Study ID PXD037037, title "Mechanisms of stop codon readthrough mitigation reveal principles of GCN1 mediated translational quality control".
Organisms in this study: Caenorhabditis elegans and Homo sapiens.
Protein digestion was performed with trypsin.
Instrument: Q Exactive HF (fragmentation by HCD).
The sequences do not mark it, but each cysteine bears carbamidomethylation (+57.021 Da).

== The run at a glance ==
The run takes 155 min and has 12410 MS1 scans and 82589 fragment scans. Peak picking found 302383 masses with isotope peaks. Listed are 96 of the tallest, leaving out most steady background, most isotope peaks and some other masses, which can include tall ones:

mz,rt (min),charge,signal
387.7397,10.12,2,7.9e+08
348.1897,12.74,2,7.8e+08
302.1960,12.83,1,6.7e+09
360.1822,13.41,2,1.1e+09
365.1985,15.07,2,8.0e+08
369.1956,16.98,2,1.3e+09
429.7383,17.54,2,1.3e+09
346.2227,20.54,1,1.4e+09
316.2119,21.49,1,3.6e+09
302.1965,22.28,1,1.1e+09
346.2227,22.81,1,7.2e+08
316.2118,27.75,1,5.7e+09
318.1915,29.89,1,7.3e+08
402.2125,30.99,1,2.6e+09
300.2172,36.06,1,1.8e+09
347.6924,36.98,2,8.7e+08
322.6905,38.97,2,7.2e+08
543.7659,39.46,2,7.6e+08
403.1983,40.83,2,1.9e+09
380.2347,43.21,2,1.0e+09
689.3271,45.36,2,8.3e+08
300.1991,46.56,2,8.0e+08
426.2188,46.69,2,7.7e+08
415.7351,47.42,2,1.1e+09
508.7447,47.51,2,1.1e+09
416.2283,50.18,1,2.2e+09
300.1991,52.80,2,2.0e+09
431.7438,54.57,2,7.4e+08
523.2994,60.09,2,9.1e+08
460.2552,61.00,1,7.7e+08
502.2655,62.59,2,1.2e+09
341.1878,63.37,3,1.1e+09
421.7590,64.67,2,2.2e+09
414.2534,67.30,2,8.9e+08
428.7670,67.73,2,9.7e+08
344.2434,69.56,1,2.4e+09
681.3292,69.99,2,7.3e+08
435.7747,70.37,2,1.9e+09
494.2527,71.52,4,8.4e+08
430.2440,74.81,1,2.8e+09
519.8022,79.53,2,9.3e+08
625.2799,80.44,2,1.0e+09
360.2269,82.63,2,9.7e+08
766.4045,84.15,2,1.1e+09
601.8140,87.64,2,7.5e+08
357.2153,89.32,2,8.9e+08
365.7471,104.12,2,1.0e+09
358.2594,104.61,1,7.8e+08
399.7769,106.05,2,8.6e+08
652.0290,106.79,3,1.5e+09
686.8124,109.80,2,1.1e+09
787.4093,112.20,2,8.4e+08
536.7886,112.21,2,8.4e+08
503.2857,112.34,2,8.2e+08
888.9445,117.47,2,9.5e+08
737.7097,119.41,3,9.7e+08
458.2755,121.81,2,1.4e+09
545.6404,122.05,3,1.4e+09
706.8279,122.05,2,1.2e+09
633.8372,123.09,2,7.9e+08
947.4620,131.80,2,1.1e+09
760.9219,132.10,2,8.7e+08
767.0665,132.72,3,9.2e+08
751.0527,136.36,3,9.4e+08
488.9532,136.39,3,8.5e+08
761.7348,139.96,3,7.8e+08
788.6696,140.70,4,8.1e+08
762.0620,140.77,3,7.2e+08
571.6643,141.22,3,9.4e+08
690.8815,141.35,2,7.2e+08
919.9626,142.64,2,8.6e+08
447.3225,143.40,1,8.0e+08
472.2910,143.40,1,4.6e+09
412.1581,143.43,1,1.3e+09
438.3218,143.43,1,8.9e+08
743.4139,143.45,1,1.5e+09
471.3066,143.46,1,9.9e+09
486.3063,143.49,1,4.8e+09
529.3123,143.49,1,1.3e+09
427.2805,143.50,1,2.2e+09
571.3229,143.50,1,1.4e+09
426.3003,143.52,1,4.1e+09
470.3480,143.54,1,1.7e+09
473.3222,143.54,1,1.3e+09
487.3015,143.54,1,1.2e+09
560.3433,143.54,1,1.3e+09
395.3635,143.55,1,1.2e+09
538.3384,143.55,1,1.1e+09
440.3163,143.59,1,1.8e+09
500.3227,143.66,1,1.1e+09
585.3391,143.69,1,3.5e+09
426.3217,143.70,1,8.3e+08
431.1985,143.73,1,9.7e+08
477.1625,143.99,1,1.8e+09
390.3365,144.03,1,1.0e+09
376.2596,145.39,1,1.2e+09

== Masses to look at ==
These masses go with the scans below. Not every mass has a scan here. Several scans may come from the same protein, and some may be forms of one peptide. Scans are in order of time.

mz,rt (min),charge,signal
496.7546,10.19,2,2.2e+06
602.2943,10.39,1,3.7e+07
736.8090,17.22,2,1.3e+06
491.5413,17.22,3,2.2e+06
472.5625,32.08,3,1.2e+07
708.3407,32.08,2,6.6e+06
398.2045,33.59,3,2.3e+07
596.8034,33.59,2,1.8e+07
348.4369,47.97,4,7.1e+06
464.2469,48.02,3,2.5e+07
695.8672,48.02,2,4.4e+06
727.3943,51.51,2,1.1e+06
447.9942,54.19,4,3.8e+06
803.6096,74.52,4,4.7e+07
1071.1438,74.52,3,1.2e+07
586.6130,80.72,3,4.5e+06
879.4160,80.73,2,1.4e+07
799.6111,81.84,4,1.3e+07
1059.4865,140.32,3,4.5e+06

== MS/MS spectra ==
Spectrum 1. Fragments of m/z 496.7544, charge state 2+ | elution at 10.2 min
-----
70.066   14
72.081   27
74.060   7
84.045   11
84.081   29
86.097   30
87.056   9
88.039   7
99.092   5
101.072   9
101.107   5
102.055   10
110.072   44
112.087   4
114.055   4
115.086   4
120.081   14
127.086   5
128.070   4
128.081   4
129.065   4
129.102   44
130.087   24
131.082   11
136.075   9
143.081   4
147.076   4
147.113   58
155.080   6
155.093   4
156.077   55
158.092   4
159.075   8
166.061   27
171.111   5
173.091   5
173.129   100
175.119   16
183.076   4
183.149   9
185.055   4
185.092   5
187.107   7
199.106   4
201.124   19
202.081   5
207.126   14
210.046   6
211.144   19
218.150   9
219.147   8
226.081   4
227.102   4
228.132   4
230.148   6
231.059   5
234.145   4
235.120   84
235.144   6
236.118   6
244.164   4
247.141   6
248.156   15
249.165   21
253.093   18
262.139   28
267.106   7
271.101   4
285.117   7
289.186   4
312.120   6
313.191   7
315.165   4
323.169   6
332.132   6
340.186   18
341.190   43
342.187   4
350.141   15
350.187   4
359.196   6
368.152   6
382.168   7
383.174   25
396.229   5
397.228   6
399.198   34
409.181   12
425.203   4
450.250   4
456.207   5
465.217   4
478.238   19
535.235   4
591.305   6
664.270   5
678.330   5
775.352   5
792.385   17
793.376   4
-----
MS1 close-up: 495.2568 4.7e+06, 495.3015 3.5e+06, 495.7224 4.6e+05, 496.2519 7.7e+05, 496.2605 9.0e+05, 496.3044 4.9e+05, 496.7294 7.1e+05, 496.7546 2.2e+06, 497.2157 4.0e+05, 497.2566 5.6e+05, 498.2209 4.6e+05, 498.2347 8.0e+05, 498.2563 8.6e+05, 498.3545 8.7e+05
Leading candidate: SINSSSQAAK - 65% or another sequence or form - 35%
Peak identities: [(147.11, "y1"), (218.15, "y2"), (289.19, "y3"), (591.31, "y6"), (678.33, "y7"), (792.39, "y8"), (201.12, "b2"), (315.17, "b3"), (775.35, "b8"), (129.10, "y1-H2O"), (130.09, "y1-NH3"), (173.13, "a2"), (84.05, "imm. Q-NH3"), (84.08, "imm. K-NH3"), (86.10, "imm. L/I"), (87.06, "imm. N"), (101.07, "imm. Q"), (101.11, "imm. K")]

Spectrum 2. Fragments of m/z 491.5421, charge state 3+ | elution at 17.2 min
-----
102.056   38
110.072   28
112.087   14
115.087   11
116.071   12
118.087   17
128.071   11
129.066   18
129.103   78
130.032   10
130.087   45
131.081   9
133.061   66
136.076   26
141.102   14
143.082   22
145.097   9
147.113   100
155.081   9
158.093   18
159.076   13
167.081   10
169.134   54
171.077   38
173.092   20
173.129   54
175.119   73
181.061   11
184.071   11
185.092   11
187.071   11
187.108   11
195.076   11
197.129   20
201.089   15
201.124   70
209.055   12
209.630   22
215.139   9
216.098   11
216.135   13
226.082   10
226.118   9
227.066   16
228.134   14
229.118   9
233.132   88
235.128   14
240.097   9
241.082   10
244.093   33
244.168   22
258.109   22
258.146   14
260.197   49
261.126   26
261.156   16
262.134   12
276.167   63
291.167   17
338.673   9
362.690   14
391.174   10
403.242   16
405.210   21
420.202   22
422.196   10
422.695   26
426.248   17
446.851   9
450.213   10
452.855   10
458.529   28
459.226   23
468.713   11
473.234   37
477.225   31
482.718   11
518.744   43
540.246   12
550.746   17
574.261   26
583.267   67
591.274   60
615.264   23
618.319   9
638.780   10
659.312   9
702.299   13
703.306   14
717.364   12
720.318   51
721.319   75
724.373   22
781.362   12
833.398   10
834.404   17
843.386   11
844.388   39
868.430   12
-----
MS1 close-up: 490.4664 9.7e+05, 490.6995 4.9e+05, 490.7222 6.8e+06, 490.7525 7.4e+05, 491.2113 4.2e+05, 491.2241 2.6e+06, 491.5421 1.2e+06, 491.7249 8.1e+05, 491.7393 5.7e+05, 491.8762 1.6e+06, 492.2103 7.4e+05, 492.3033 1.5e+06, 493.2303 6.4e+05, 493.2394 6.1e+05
Leading candidate: DQEM[Oxidation]NYEESRR - 90%
Peak identities: [(175.12, "y1"), (209.63, "y3(2+)"), (338.67, "y5(2+)"), (420.20, "y6(2+)"), (477.23, "y7(2+)"), (550.75, "y8(2+)"), (615.26, "y9(2+)"), (244.09, "b2"), (158.09, "y1-NH3"), (659.31, "y5-NH3"), (468.71, "y7-NH3(2+)"), (518.74, "y8-CH4SO(2+)"), (583.27, "y9-CH4SO(2+)"), (226.08, "b2-H2O"), (227.07, "b2-NH3"), (216.10, "a2"), (102.06, "imm. E"), (112.09, "imm. R-NH3"), (136.08, "imm. Y")]
Probable second peptide in the scan: M[Oxidation]LEGEETR (2+), giving b2 261.13, y2 276.17, y3 405.21, y5 591.27, y6 720.32, y7 833.40

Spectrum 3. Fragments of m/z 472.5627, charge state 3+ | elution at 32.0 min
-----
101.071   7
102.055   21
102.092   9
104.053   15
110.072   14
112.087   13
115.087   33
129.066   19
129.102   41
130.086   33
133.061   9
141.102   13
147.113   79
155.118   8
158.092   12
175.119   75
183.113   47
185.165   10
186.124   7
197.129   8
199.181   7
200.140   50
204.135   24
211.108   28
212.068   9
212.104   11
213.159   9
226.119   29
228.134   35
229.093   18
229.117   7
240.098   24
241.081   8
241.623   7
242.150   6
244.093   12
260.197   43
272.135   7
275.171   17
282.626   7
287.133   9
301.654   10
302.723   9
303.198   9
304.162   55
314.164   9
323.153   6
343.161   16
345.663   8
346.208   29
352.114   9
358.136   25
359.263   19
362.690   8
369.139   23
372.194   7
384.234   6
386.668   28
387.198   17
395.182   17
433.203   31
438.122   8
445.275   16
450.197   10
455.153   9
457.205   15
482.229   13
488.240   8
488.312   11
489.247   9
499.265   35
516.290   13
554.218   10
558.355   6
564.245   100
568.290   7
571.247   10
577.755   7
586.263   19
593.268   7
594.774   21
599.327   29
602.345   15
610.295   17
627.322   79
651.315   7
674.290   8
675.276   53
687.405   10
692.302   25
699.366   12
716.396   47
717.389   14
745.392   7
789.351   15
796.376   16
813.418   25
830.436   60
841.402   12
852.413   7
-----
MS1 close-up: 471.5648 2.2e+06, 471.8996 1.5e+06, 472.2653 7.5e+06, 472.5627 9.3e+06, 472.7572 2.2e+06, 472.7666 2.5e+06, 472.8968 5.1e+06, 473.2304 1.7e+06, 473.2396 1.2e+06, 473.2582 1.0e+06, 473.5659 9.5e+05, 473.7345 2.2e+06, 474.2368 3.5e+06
Leading candidate: NLRDQPQMEER - 99%
Peak identities: [(175.12, "y1"), (304.16, "y2"), (433.20, "y3"), (564.25, "y4"), (282.63, "y4(2+)"), (692.30, "y5"), (789.35, "y6"), (395.18, "y6(2+)"), (594.77, "y9(2+)"), (651.32, "y10(2+)"), (228.13, "b2"), (384.23, "b3"), (499.27, "b4"), (627.32, "b5"), (314.16, "b5(2+)"), (362.69, "b6(2+)"), (158.09, "y1-NH3"), (287.13, "y2-NH3"), (674.29, "y5-H2O"), (675.28, "y5-NH3"), (386.67, "y6-NH3(2+)"), (586.26, "y9-NH3(2+)"), (211.11, "b2-NH3"), (482.23, "b4-NH3"), (241.62, "b4-NH3(2+)"), (610.30, "b5-NH3"), (200.14, "a2"), (599.33, "a5"), (226.12, "internal-QP"), (244.09, "internal-DQ"), (272.14, "internal-RD"), (101.07, "imm. Q"), (102.06, "imm. E"), (104.05, "imm. M"), (112.09, "imm. R-NH3")]

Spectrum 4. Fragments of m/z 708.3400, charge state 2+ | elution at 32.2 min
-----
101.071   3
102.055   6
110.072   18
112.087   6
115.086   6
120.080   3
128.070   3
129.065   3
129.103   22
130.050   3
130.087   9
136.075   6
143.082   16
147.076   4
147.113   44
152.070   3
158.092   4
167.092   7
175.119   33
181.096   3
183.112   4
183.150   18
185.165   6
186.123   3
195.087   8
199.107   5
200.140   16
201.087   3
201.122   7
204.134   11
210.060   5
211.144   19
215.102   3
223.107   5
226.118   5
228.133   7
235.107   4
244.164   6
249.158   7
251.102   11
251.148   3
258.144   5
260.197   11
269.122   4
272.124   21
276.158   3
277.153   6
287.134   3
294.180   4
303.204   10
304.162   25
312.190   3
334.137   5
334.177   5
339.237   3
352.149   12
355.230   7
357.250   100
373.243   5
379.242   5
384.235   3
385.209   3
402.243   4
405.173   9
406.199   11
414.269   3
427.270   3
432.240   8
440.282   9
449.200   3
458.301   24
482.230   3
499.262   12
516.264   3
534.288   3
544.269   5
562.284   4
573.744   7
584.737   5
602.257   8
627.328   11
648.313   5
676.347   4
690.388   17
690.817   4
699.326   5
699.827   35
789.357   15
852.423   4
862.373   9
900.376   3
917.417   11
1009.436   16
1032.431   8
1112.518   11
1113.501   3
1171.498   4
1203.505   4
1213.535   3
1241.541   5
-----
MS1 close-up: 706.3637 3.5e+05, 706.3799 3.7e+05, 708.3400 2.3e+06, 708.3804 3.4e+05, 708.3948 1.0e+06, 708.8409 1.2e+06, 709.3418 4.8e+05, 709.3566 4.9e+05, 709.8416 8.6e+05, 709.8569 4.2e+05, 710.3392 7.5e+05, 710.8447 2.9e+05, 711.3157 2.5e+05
Same neutral mass as scan 3, in a different charge state and at about the same time. The peaks in common include scan 3's b2, b3, b4, b5, y1, y2 and y6.
Leading candidate: NLRDQPQMEER - 99%
Peak identities: [(175.12, "y1"), (304.16, "y2"), (789.36, "y6"), (917.42, "y7"), (1032.43, "y8"), (228.13, "b2"), (384.24, "b3"), (499.26, "b4"), (627.33, "b5"), (852.42, "b7"), (1112.52, "b9"), (1241.54, "b10"), (158.09, "y1-NH3"), (287.13, "y2-NH3"), (900.38, "y7-NH3"), (1171.50, "y9-NH3"), (482.23, "b4-NH3"), (200.14, "a2"), (699.33, "precursor-H2O(2+)"), (699.83, "precursor-NH3(2+)"), (101.07, "imm. Q"), (102.06, "imm. E"), (112.09, "imm. R-NH3")]

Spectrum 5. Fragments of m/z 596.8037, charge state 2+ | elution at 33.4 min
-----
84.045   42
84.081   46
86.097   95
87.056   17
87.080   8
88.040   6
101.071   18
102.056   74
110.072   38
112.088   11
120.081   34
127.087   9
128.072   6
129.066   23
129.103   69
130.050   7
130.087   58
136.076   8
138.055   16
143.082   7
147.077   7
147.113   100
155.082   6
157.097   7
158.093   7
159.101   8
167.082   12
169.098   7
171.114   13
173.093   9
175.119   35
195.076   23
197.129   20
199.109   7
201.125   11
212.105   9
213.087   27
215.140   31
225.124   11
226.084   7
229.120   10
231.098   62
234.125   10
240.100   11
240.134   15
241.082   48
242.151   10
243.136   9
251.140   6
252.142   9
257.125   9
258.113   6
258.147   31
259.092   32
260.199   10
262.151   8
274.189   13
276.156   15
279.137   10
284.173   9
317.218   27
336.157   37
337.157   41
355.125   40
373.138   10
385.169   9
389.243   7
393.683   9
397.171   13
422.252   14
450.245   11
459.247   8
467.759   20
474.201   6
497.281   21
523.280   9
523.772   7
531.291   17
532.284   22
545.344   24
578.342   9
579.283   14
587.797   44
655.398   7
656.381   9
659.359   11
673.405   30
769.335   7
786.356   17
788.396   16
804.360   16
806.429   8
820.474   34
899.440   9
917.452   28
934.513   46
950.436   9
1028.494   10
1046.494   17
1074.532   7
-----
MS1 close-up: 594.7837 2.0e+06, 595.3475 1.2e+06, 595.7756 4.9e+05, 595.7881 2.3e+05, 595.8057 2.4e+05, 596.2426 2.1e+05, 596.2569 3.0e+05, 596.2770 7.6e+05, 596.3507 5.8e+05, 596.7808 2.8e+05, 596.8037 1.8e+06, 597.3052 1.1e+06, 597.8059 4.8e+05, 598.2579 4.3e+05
Leading candidate: EENFQRIEK - 99%
Peak identities: [(147.11, "y1"), (276.16, "y2"), (389.24, "y3"), (545.34, "y4"), (673.41, "y5"), (820.47, "y6"), (934.51, "y7"), (467.76, "y7(2+)"), (532.28, "y8(2+)"), (259.09, "b2"), (373.14, "b3"), (804.36, "b6"), (917.45, "b7"), (1046.49, "b8"), (129.10, "y1-H2O"), (130.09, "y1-NH3"), (258.15, "y2-H2O"), (655.40, "y5-H2O"), (656.38, "y5-NH3"), (459.25, "y7-NH3(2+)"), (523.28, "y8-H2O(2+)"), (523.77, "y8-NH3(2+)"), (241.08, "b2-H2O"), (355.13, "b3-H2O"), (786.36, "b6-H2O"), (393.68, "b6-H2O(2+)"), (899.44, "b7-H2O"), (1028.49, "b8-H2O"), (102.06, "a1"), (231.10, "a2"), (587.80, "precursor-H2O(2+)"), (215.14, "internal-IE-CO"), (225.12, "internal-IE-H2O"), (243.14, "internal-IE"), (84.05, "imm. E-H2O"), (84.08, "imm. K-NH3"), (86.10, "imm. L/I"), (87.06, "imm. N"), (101.07, "imm. Q"), (112.09, "imm. R-NH3"), (120.08, "imm. F")]

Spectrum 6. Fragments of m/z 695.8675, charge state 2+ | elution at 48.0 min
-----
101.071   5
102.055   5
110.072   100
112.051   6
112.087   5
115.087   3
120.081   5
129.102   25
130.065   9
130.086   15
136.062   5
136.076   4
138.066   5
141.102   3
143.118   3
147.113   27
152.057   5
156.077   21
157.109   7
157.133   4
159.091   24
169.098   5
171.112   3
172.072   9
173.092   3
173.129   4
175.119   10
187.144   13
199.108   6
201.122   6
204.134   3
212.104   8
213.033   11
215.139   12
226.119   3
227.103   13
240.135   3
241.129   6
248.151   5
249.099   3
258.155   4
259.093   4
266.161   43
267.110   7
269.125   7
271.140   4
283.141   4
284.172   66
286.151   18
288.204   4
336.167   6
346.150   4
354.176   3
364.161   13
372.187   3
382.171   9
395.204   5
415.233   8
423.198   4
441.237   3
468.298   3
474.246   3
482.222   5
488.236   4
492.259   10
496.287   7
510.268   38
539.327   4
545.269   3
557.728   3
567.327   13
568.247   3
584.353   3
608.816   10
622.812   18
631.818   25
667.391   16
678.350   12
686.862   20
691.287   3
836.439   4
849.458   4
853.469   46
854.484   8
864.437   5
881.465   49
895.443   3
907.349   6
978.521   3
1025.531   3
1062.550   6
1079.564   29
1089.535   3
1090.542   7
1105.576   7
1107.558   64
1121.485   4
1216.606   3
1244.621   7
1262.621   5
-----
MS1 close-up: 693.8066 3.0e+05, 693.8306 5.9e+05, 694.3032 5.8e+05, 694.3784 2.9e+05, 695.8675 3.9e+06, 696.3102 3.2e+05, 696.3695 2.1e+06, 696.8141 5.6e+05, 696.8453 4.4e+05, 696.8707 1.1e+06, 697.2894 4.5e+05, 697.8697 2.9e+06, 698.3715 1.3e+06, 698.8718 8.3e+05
Leading candidate: REPLAQWPEHK - 99%
Peak identities: [(147.11, "y1"), (284.17, "y2"), (510.27, "y4"), (895.44, "y7"), (1105.58, "y9"), (286.15, "b2"), (496.29, "b4"), (567.33, "b5"), (881.47, "b7"), (441.24, "b7(2+)"), (978.52, "b8"), (1107.56, "b9"), (1244.62, "b10"), (622.81, "b10(2+)"), (129.10, "y1-H2O"), (130.09, "y1-NH3"), (266.16, "y2-H2O"), (395.20, "y3-H2O"), (492.26, "y4-H2O"), (1216.61, "y10-H2O"), (608.82, "y10-H2O(2+)"), (269.13, "b2-NH3"), (864.44, "b7-NH3"), (1090.54, "b9-NH3"), (258.16, "a2"), (539.33, "a5"), (853.47, "a7"), (1079.56, "a9"), (686.86, "precursor-H2O(2+)"), (199.11, "internal-EP-CO"), (227.10, "internal-EP"), (249.10, "internal-EH-H2O"), (267.11, "internal-EH"), (346.15, "internal-PEH-H2O"), (364.16, "internal-PEH"), (101.07, "imm. Q"), (102.06, "imm. E"), (110.07, "imm. H"), (112.09, "imm. R-NH3"), (159.09, "imm. W")]

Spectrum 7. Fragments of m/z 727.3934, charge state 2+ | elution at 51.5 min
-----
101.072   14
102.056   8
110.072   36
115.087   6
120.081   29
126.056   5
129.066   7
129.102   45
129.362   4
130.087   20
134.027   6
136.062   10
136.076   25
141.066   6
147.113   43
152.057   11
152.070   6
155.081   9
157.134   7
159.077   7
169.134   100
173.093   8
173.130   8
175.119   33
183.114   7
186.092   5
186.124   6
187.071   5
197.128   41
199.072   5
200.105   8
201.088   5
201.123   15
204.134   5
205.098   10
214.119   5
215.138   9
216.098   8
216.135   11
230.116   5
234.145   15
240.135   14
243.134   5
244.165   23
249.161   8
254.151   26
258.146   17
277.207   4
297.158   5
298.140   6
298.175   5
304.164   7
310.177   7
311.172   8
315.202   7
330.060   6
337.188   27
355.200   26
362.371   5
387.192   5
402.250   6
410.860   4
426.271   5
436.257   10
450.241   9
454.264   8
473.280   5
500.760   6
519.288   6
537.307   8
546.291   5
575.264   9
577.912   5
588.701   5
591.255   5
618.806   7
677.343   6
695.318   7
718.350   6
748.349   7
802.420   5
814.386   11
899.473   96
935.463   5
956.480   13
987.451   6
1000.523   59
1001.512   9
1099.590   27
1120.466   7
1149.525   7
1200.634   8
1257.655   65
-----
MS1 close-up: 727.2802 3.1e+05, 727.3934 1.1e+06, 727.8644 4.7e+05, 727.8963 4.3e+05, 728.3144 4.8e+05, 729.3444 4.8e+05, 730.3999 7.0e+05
Leading candidate: PVGTVTPNSQAAGVR - 99%
Peak identities: [(175.12, "y1"), (402.25, "y4"), (473.28, "y5"), (802.42, "y8"), (899.47, "y9"), (450.24, "y9(2+)"), (1000.52, "y10"), (500.76, "y10(2+)"), (1099.59, "y11"), (1200.63, "y12"), (1257.66, "y13"), (197.13, "b2"), (254.15, "b3"), (355.20, "b4"), (454.26, "b5"), (337.19, "b4-H2O"), (436.26, "b5-H2O"), (537.31, "b6-H2O"), (169.13, "a2"), (426.27, "a5"), (129.07, "internal-AG"), (141.07, "internal-GT-H2O"), (159.08, "internal-GT"), (173.13, "internal-TV-CO"), (183.11, "internal-TV-H2O"), (200.11, "internal-QA"), (201.12, "internal-TV"), (216.10, "internal-SQ"), (240.14, "internal-VGT-H2O"), (258.15, "internal-VGT"), (298.18, "internal-VTP"), (101.07, "imm. Q")]

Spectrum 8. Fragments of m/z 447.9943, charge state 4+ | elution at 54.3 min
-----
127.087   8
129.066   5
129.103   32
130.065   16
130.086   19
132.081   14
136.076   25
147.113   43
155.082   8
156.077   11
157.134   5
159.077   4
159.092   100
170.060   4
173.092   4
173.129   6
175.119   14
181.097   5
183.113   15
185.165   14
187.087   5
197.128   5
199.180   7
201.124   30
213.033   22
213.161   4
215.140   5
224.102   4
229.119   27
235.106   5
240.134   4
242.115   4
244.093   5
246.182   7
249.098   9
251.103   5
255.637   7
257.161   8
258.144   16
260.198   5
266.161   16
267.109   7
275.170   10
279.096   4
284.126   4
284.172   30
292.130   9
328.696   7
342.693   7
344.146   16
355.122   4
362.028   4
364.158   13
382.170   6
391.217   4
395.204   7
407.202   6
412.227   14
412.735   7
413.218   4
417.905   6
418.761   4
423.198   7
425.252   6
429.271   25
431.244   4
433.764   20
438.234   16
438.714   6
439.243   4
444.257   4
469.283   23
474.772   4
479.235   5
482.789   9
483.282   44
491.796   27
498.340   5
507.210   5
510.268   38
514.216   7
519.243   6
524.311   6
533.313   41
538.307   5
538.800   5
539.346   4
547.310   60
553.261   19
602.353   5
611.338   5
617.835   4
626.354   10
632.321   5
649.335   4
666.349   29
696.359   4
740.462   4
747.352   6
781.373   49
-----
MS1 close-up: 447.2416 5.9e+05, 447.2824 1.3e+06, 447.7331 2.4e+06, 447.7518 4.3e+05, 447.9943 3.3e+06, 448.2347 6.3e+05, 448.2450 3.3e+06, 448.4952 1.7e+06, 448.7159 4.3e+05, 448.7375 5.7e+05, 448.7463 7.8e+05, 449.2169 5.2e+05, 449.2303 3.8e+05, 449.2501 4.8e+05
Against scan 6, the neutral mass is about 398.23 Da heavier. Shared peaks include scan 6's y1, y2 and y4.
Leading candidate: EIRREPLAQWPEHK - 99%
Peak identities: [(147.11, "y1"), (284.17, "y2"), (413.22, "y3"), (510.27, "y4"), (255.64, "y4(2+)"), (342.69, "b5(2+)"), (391.22, "b6(2+)"), (483.28, "b8(2+)"), (547.31, "b9(2+)"), (129.10, "y1-H2O"), (130.09, "y1-NH3"), (266.16, "y2-H2O"), (395.20, "y3-H2O"), (538.31, "b4-NH3"), (439.24, "b7-NH3(2+)"), (474.77, "b8-NH3(2+)"), (538.80, "b9-NH3(2+)"), (215.14, "a2"), (159.09, "imm. W")]

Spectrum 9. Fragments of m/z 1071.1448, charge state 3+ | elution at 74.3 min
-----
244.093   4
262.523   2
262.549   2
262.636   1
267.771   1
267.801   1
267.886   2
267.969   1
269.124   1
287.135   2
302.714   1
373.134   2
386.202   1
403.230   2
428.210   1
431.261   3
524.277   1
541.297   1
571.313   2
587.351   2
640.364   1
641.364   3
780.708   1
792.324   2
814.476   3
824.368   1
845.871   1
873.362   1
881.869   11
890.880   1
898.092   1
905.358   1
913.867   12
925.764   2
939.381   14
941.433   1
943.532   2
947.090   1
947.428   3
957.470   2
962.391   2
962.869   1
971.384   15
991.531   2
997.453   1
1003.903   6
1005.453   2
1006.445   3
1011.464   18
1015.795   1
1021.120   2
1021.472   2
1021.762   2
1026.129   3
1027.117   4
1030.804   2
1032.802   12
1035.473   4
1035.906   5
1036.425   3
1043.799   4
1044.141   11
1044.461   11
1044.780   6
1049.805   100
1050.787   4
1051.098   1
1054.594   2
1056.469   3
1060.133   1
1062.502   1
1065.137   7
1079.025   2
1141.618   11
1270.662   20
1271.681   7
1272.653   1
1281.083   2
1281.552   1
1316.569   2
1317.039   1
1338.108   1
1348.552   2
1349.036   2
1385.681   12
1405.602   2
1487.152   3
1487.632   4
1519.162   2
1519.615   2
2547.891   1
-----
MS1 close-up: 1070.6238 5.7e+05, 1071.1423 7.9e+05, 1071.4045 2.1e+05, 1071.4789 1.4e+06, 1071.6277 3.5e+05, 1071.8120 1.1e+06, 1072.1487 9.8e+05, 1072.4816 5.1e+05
Leading candidate: DQEM[Oxidation]NYEESRREQDDEPTEQVAIVER - 99%
Peak identities: [(403.23, "y3"), (587.35, "y5"), (814.48, "y7"), (943.53, "y8"), (1141.62, "y10"), (571.31, "y10(2+)"), (1270.66, "y11"), (1385.68, "y12"), (957.47, "y16(2+)"), (1079.03, "y18(2+)"), (1032.80, "y25(3+)"), (244.09, "b2"), (373.13, "b3"), (792.32, "b12(2+)"), (913.87, "b14(2+)"), (971.38, "b15(2+)"), (1035.91, "b16(2+)"), (1348.55, "b22(2+)"), (1519.16, "b25(2+)"), (287.14, "y2-NH3"), (386.20, "y3-NH3"), (1281.08, "y21-NH3(2+)"), (1338.11, "y22-NH3(2+)"), (905.36, "b14-NH3(2+)"), (962.39, "b15-H2O(2+)"), (962.87, "b15-NH3(2+)"), (1049.81, "precursor-CH4SO(3+)"), (1065.14, "precursor-H2O(3+)")]

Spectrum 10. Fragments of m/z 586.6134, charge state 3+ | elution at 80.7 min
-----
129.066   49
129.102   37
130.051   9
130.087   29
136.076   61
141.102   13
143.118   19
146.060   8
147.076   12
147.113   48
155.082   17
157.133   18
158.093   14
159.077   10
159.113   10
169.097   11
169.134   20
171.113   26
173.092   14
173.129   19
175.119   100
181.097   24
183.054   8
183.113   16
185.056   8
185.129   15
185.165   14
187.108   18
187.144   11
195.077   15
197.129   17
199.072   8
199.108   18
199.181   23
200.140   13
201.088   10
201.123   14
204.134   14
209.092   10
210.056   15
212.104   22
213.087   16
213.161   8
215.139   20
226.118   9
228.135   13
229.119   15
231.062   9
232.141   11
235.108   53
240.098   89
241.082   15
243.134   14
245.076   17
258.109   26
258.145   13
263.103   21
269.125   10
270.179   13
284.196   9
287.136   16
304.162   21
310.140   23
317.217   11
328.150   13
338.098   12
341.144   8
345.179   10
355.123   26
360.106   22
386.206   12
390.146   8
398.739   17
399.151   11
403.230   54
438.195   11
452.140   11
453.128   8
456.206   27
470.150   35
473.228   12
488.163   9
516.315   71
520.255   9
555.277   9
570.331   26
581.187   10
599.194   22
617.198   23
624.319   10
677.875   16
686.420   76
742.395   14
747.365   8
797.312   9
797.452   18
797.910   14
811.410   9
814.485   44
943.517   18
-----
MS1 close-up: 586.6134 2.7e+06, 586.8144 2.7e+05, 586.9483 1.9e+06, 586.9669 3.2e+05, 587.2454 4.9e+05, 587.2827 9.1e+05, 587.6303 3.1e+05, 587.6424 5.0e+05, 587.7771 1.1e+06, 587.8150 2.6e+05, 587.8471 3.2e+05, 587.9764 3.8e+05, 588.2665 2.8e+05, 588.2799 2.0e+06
Compared with scan 9, this peptide measures about 1453.59 Da lighter. Shared peaks include scan 9's y3, y7 and y8.
Leading candidate: EQDDEPTEQVAIVER - 99%
Peak identities: [(175.12, "y1"), (304.16, "y2"), (403.23, "y3"), (516.32, "y4"), (686.42, "y6"), (814.49, "y7"), (943.52, "y8"), (258.11, "b2"), (488.16, "b4"), (158.09, "y1-NH3"), (287.14, "y2-NH3"), (386.21, "y3-NH3"), (570.33, "y5-NH3"), (797.45, "y7-NH3"), (398.74, "y7-H2O(2+)"), (240.10, "b2-H2O"), (241.08, "b2-NH3"), (355.12, "b3-H2O"), (470.15, "b4-H2O"), (599.19, "b5-H2O"), (284.20, "internal-VAI"), (310.14, "internal-EPT-H2O"), (328.15, "internal-EPT"), (360.11, "internal-DDE"), (456.21, "internal-PTEQ"), (555.28, "internal-PTEQV")]

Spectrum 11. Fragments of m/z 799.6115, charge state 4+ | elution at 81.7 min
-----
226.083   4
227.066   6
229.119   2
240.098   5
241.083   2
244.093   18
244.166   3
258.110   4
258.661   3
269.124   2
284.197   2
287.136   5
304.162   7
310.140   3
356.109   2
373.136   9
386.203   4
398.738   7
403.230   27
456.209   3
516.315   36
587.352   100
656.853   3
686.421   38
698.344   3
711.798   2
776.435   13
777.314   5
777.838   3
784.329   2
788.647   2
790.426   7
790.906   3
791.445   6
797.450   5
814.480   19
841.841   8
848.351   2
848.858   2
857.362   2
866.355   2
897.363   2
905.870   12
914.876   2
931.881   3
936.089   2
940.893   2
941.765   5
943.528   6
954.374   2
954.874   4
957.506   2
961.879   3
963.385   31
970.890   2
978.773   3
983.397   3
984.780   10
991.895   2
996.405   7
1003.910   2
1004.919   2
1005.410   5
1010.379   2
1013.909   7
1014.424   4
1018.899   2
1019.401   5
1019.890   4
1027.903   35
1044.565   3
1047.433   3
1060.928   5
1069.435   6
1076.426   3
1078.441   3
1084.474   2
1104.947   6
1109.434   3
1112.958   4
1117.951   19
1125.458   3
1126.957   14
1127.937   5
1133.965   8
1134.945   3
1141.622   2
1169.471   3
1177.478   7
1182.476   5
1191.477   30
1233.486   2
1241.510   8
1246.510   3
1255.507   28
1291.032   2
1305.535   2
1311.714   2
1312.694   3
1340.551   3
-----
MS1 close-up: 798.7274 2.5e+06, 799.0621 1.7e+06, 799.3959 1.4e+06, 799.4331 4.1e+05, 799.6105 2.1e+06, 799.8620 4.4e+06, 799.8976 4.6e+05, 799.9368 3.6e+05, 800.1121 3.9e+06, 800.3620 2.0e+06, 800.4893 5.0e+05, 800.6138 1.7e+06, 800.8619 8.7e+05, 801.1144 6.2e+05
Compared with scan 9, the neutral mass is about 16.00 Da lighter. Recurring here: that scan's b2, b3, y3, y5, y7, y8 and y10. Shifted by that mass, divided by the ion's charge: that scan's b12(2+) to 784.33, b14(2+) to 905.87, b15(2+) to 963.39, b16(2+) to 1027.90, b22(2+) to 1340.55.
Leading candidate: DQEMNYEESRREQDDEPTEQVAIVER - 99%
Peak identities: [(304.16, "y2"), (403.23, "y3"), (516.32, "y4"), (258.66, "y4(2+)"), (587.35, "y5"), (686.42, "y6"), (814.48, "y7"), (943.53, "y8"), (1044.57, "y9"), (1141.62, "y10"), (941.77, "y23(3+)"), (984.78, "y24(3+)"), (244.09, "b2"), (373.14, "b3"), (784.33, "b12(2+)"), (848.35, "b13(2+)"), (905.87, "b14(2+)"), (963.39, "b15(2+)"), (1027.90, "b16(2+)"), (1076.43, "b17(2+)"), (1126.96, "b18(2+)"), (1191.48, "b19(2+)"), (1255.51, "b20(2+)"), (1340.55, "b22(2+)"), (287.14, "y2-NH3"), (386.20, "y3-NH3"), (797.45, "y7-NH3"), (398.74, "y7-H2O(2+)"), (226.08, "b2-H2O"), (227.07, "b2-NH3"), (356.11, "b3-NH3"), (897.36, "b14-NH3(2+)"), (954.37, "b15-H2O(2+)"), (954.87, "b15-NH3(2+)"), (1018.90, "b16-H2O(2+)"), (1019.40, "b16-NH3(2+)"), (1117.95, "b18-H2O(2+)"), (1182.48, "b19-H2O(2+)"), (1246.51, "b20-H2O(2+)"), (229.12, "internal-VE"), (240.10, "internal-QE-H2O"), (258.11, "internal-QE"), (284.20, "internal-VAI"), (456.21, "internal-PTEQ"), (848.86, "b13(2+) isotope")]

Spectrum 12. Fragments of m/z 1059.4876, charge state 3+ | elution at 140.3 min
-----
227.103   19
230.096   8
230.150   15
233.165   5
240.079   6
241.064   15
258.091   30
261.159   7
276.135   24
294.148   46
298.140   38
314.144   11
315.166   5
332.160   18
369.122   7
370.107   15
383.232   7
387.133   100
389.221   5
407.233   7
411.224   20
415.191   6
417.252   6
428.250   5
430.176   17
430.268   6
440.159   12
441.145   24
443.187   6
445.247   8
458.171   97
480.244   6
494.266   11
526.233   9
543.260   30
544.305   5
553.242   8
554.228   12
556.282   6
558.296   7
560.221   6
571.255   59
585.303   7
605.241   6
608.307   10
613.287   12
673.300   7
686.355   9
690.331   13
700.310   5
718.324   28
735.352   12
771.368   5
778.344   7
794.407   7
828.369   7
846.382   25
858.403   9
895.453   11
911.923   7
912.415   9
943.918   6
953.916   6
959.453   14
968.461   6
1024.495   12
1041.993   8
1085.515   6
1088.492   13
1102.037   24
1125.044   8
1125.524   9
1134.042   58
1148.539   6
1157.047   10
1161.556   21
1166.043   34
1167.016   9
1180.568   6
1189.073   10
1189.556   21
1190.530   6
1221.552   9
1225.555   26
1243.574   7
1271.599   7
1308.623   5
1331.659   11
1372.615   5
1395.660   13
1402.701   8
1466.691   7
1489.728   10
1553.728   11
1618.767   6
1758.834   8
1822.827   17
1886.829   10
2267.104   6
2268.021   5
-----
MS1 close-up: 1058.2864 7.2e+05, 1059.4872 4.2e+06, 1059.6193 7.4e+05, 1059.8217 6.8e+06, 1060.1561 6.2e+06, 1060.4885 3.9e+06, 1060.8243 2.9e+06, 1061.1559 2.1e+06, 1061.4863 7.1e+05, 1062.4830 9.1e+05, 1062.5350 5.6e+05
Leading candidate: CPEALFQPSFLGM[Oxidation]ESAGIHETSYNSIM[Oxidation]K - 99%
Peak identities: [(294.15, "y2"), (407.23, "y3"), (494.27, "y4"), (608.31, "y5"), (771.37, "y6"), (858.40, "y7"), (959.45, "y8"), (1088.49, "y9"), (1225.56, "y10"), (1395.66, "y12"), (1466.69, "y13"), (1553.73, "y14"), (1886.83, "y17"), (943.92, "y17(2+)"), (1166.04, "y21(2+)"), (258.09, "b2"), (387.13, "b3"), (458.17, "b4"), (571.26, "b5"), (718.32, "b6"), (846.38, "b7"), (230.15, "y2-CH4SO"), (389.22, "y3-H2O"), (430.27, "y4-CH4SO"), (544.31, "y5-CH4SO"), (794.41, "y7-CH4SO"), (895.45, "y8-CH4SO"), (1024.50, "y9-CH4SO"), (1161.56, "y10-CH4SO"), (1331.66, "y12-CH4SO"), (1402.70, "y13-CH4SO"), (1489.73, "y14-CH4SO"), (1618.77, "y15-CH4SO"), (1822.83, "y17-CH4SO"), (911.92, "y17-CH4SO(2+)"), (1134.04, "y21-CH4SO(2+)"), (1221.55, "y22-NH3(2+)"), (240.08, "b2-H2O"), (369.12, "b3-H2O"), (440.16, "b4-H2O"), (553.24, "b5-H2O"), (700.31, "b6-H2O"), (828.37, "b7-H2O"), (230.10, "a2"), (430.18, "a4"), (543.26, "a5"), (690.33, "a6"), (227.10, "internal-PE"), (233.17, "internal-LF-CO"), (261.16, "internal-LF"), (276.14, "internal-FQ"), (298.14, "internal-PEA"), (315.17, "internal-NSI"), (332.16, "internal-PSF"), (411.22, "internal-PEAL"), (445.25, "internal-PSFL"), (558.30, "internal-PEALF"), (686.36, "internal-PEALFQ")]

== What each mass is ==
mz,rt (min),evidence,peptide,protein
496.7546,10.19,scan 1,SINSSSQAAK (uncertain),"ttc-7, if the peptide is right"
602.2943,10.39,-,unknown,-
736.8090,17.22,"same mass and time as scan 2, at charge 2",DQEM[Oxidation]NYEESRR,vit-6
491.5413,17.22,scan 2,DQEM[Oxidation]NYEESRR,vit-6
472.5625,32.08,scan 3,NLRDQPQMEER,vit-6
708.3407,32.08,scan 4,NLRDQPQMEER,vit-6
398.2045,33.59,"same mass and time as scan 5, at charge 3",EENFQRIEK,vit-6
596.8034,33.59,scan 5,EENFQRIEK,vit-6
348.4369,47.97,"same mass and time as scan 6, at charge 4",REPLAQWPEHK,vit-6
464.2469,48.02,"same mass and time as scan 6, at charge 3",REPLAQWPEHK,vit-6
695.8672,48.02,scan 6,REPLAQWPEHK,vit-6
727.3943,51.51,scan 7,PVGTVTPNSQAAGVR,ttc-7
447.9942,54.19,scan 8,EIRREPLAQWPEHK,vit-6
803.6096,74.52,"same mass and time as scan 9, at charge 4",DQEM[Oxidation]NYEESRREQDDEPTEQVAIVER,vit-6
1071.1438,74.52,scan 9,DQEM[Oxidation]NYEESRREQDDEPTEQVAIVER,vit-6
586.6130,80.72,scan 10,EQDDEPTEQVAIVER,vit-6
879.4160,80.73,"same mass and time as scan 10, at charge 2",EQDDEPTEQVAIVER,vit-6
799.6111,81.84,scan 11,DQEMNYEESRREQDDEPTEQVAIVER,vit-6
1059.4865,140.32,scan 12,CPEALFQPSFLGM[Oxidation]ESAGIHETSYNSIM[Oxidation]K,act-4 (or a close relative)

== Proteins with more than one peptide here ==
- Scans 2, 3, 4, 5, 6, 8, 9, 10 and 11: 7 peptides of Vitellogenin-6 (vit-6, P18948). These scans cover residues 1524-1532, 1539-1564, 1610-1623 and 1626-1636 of its 1651 residues.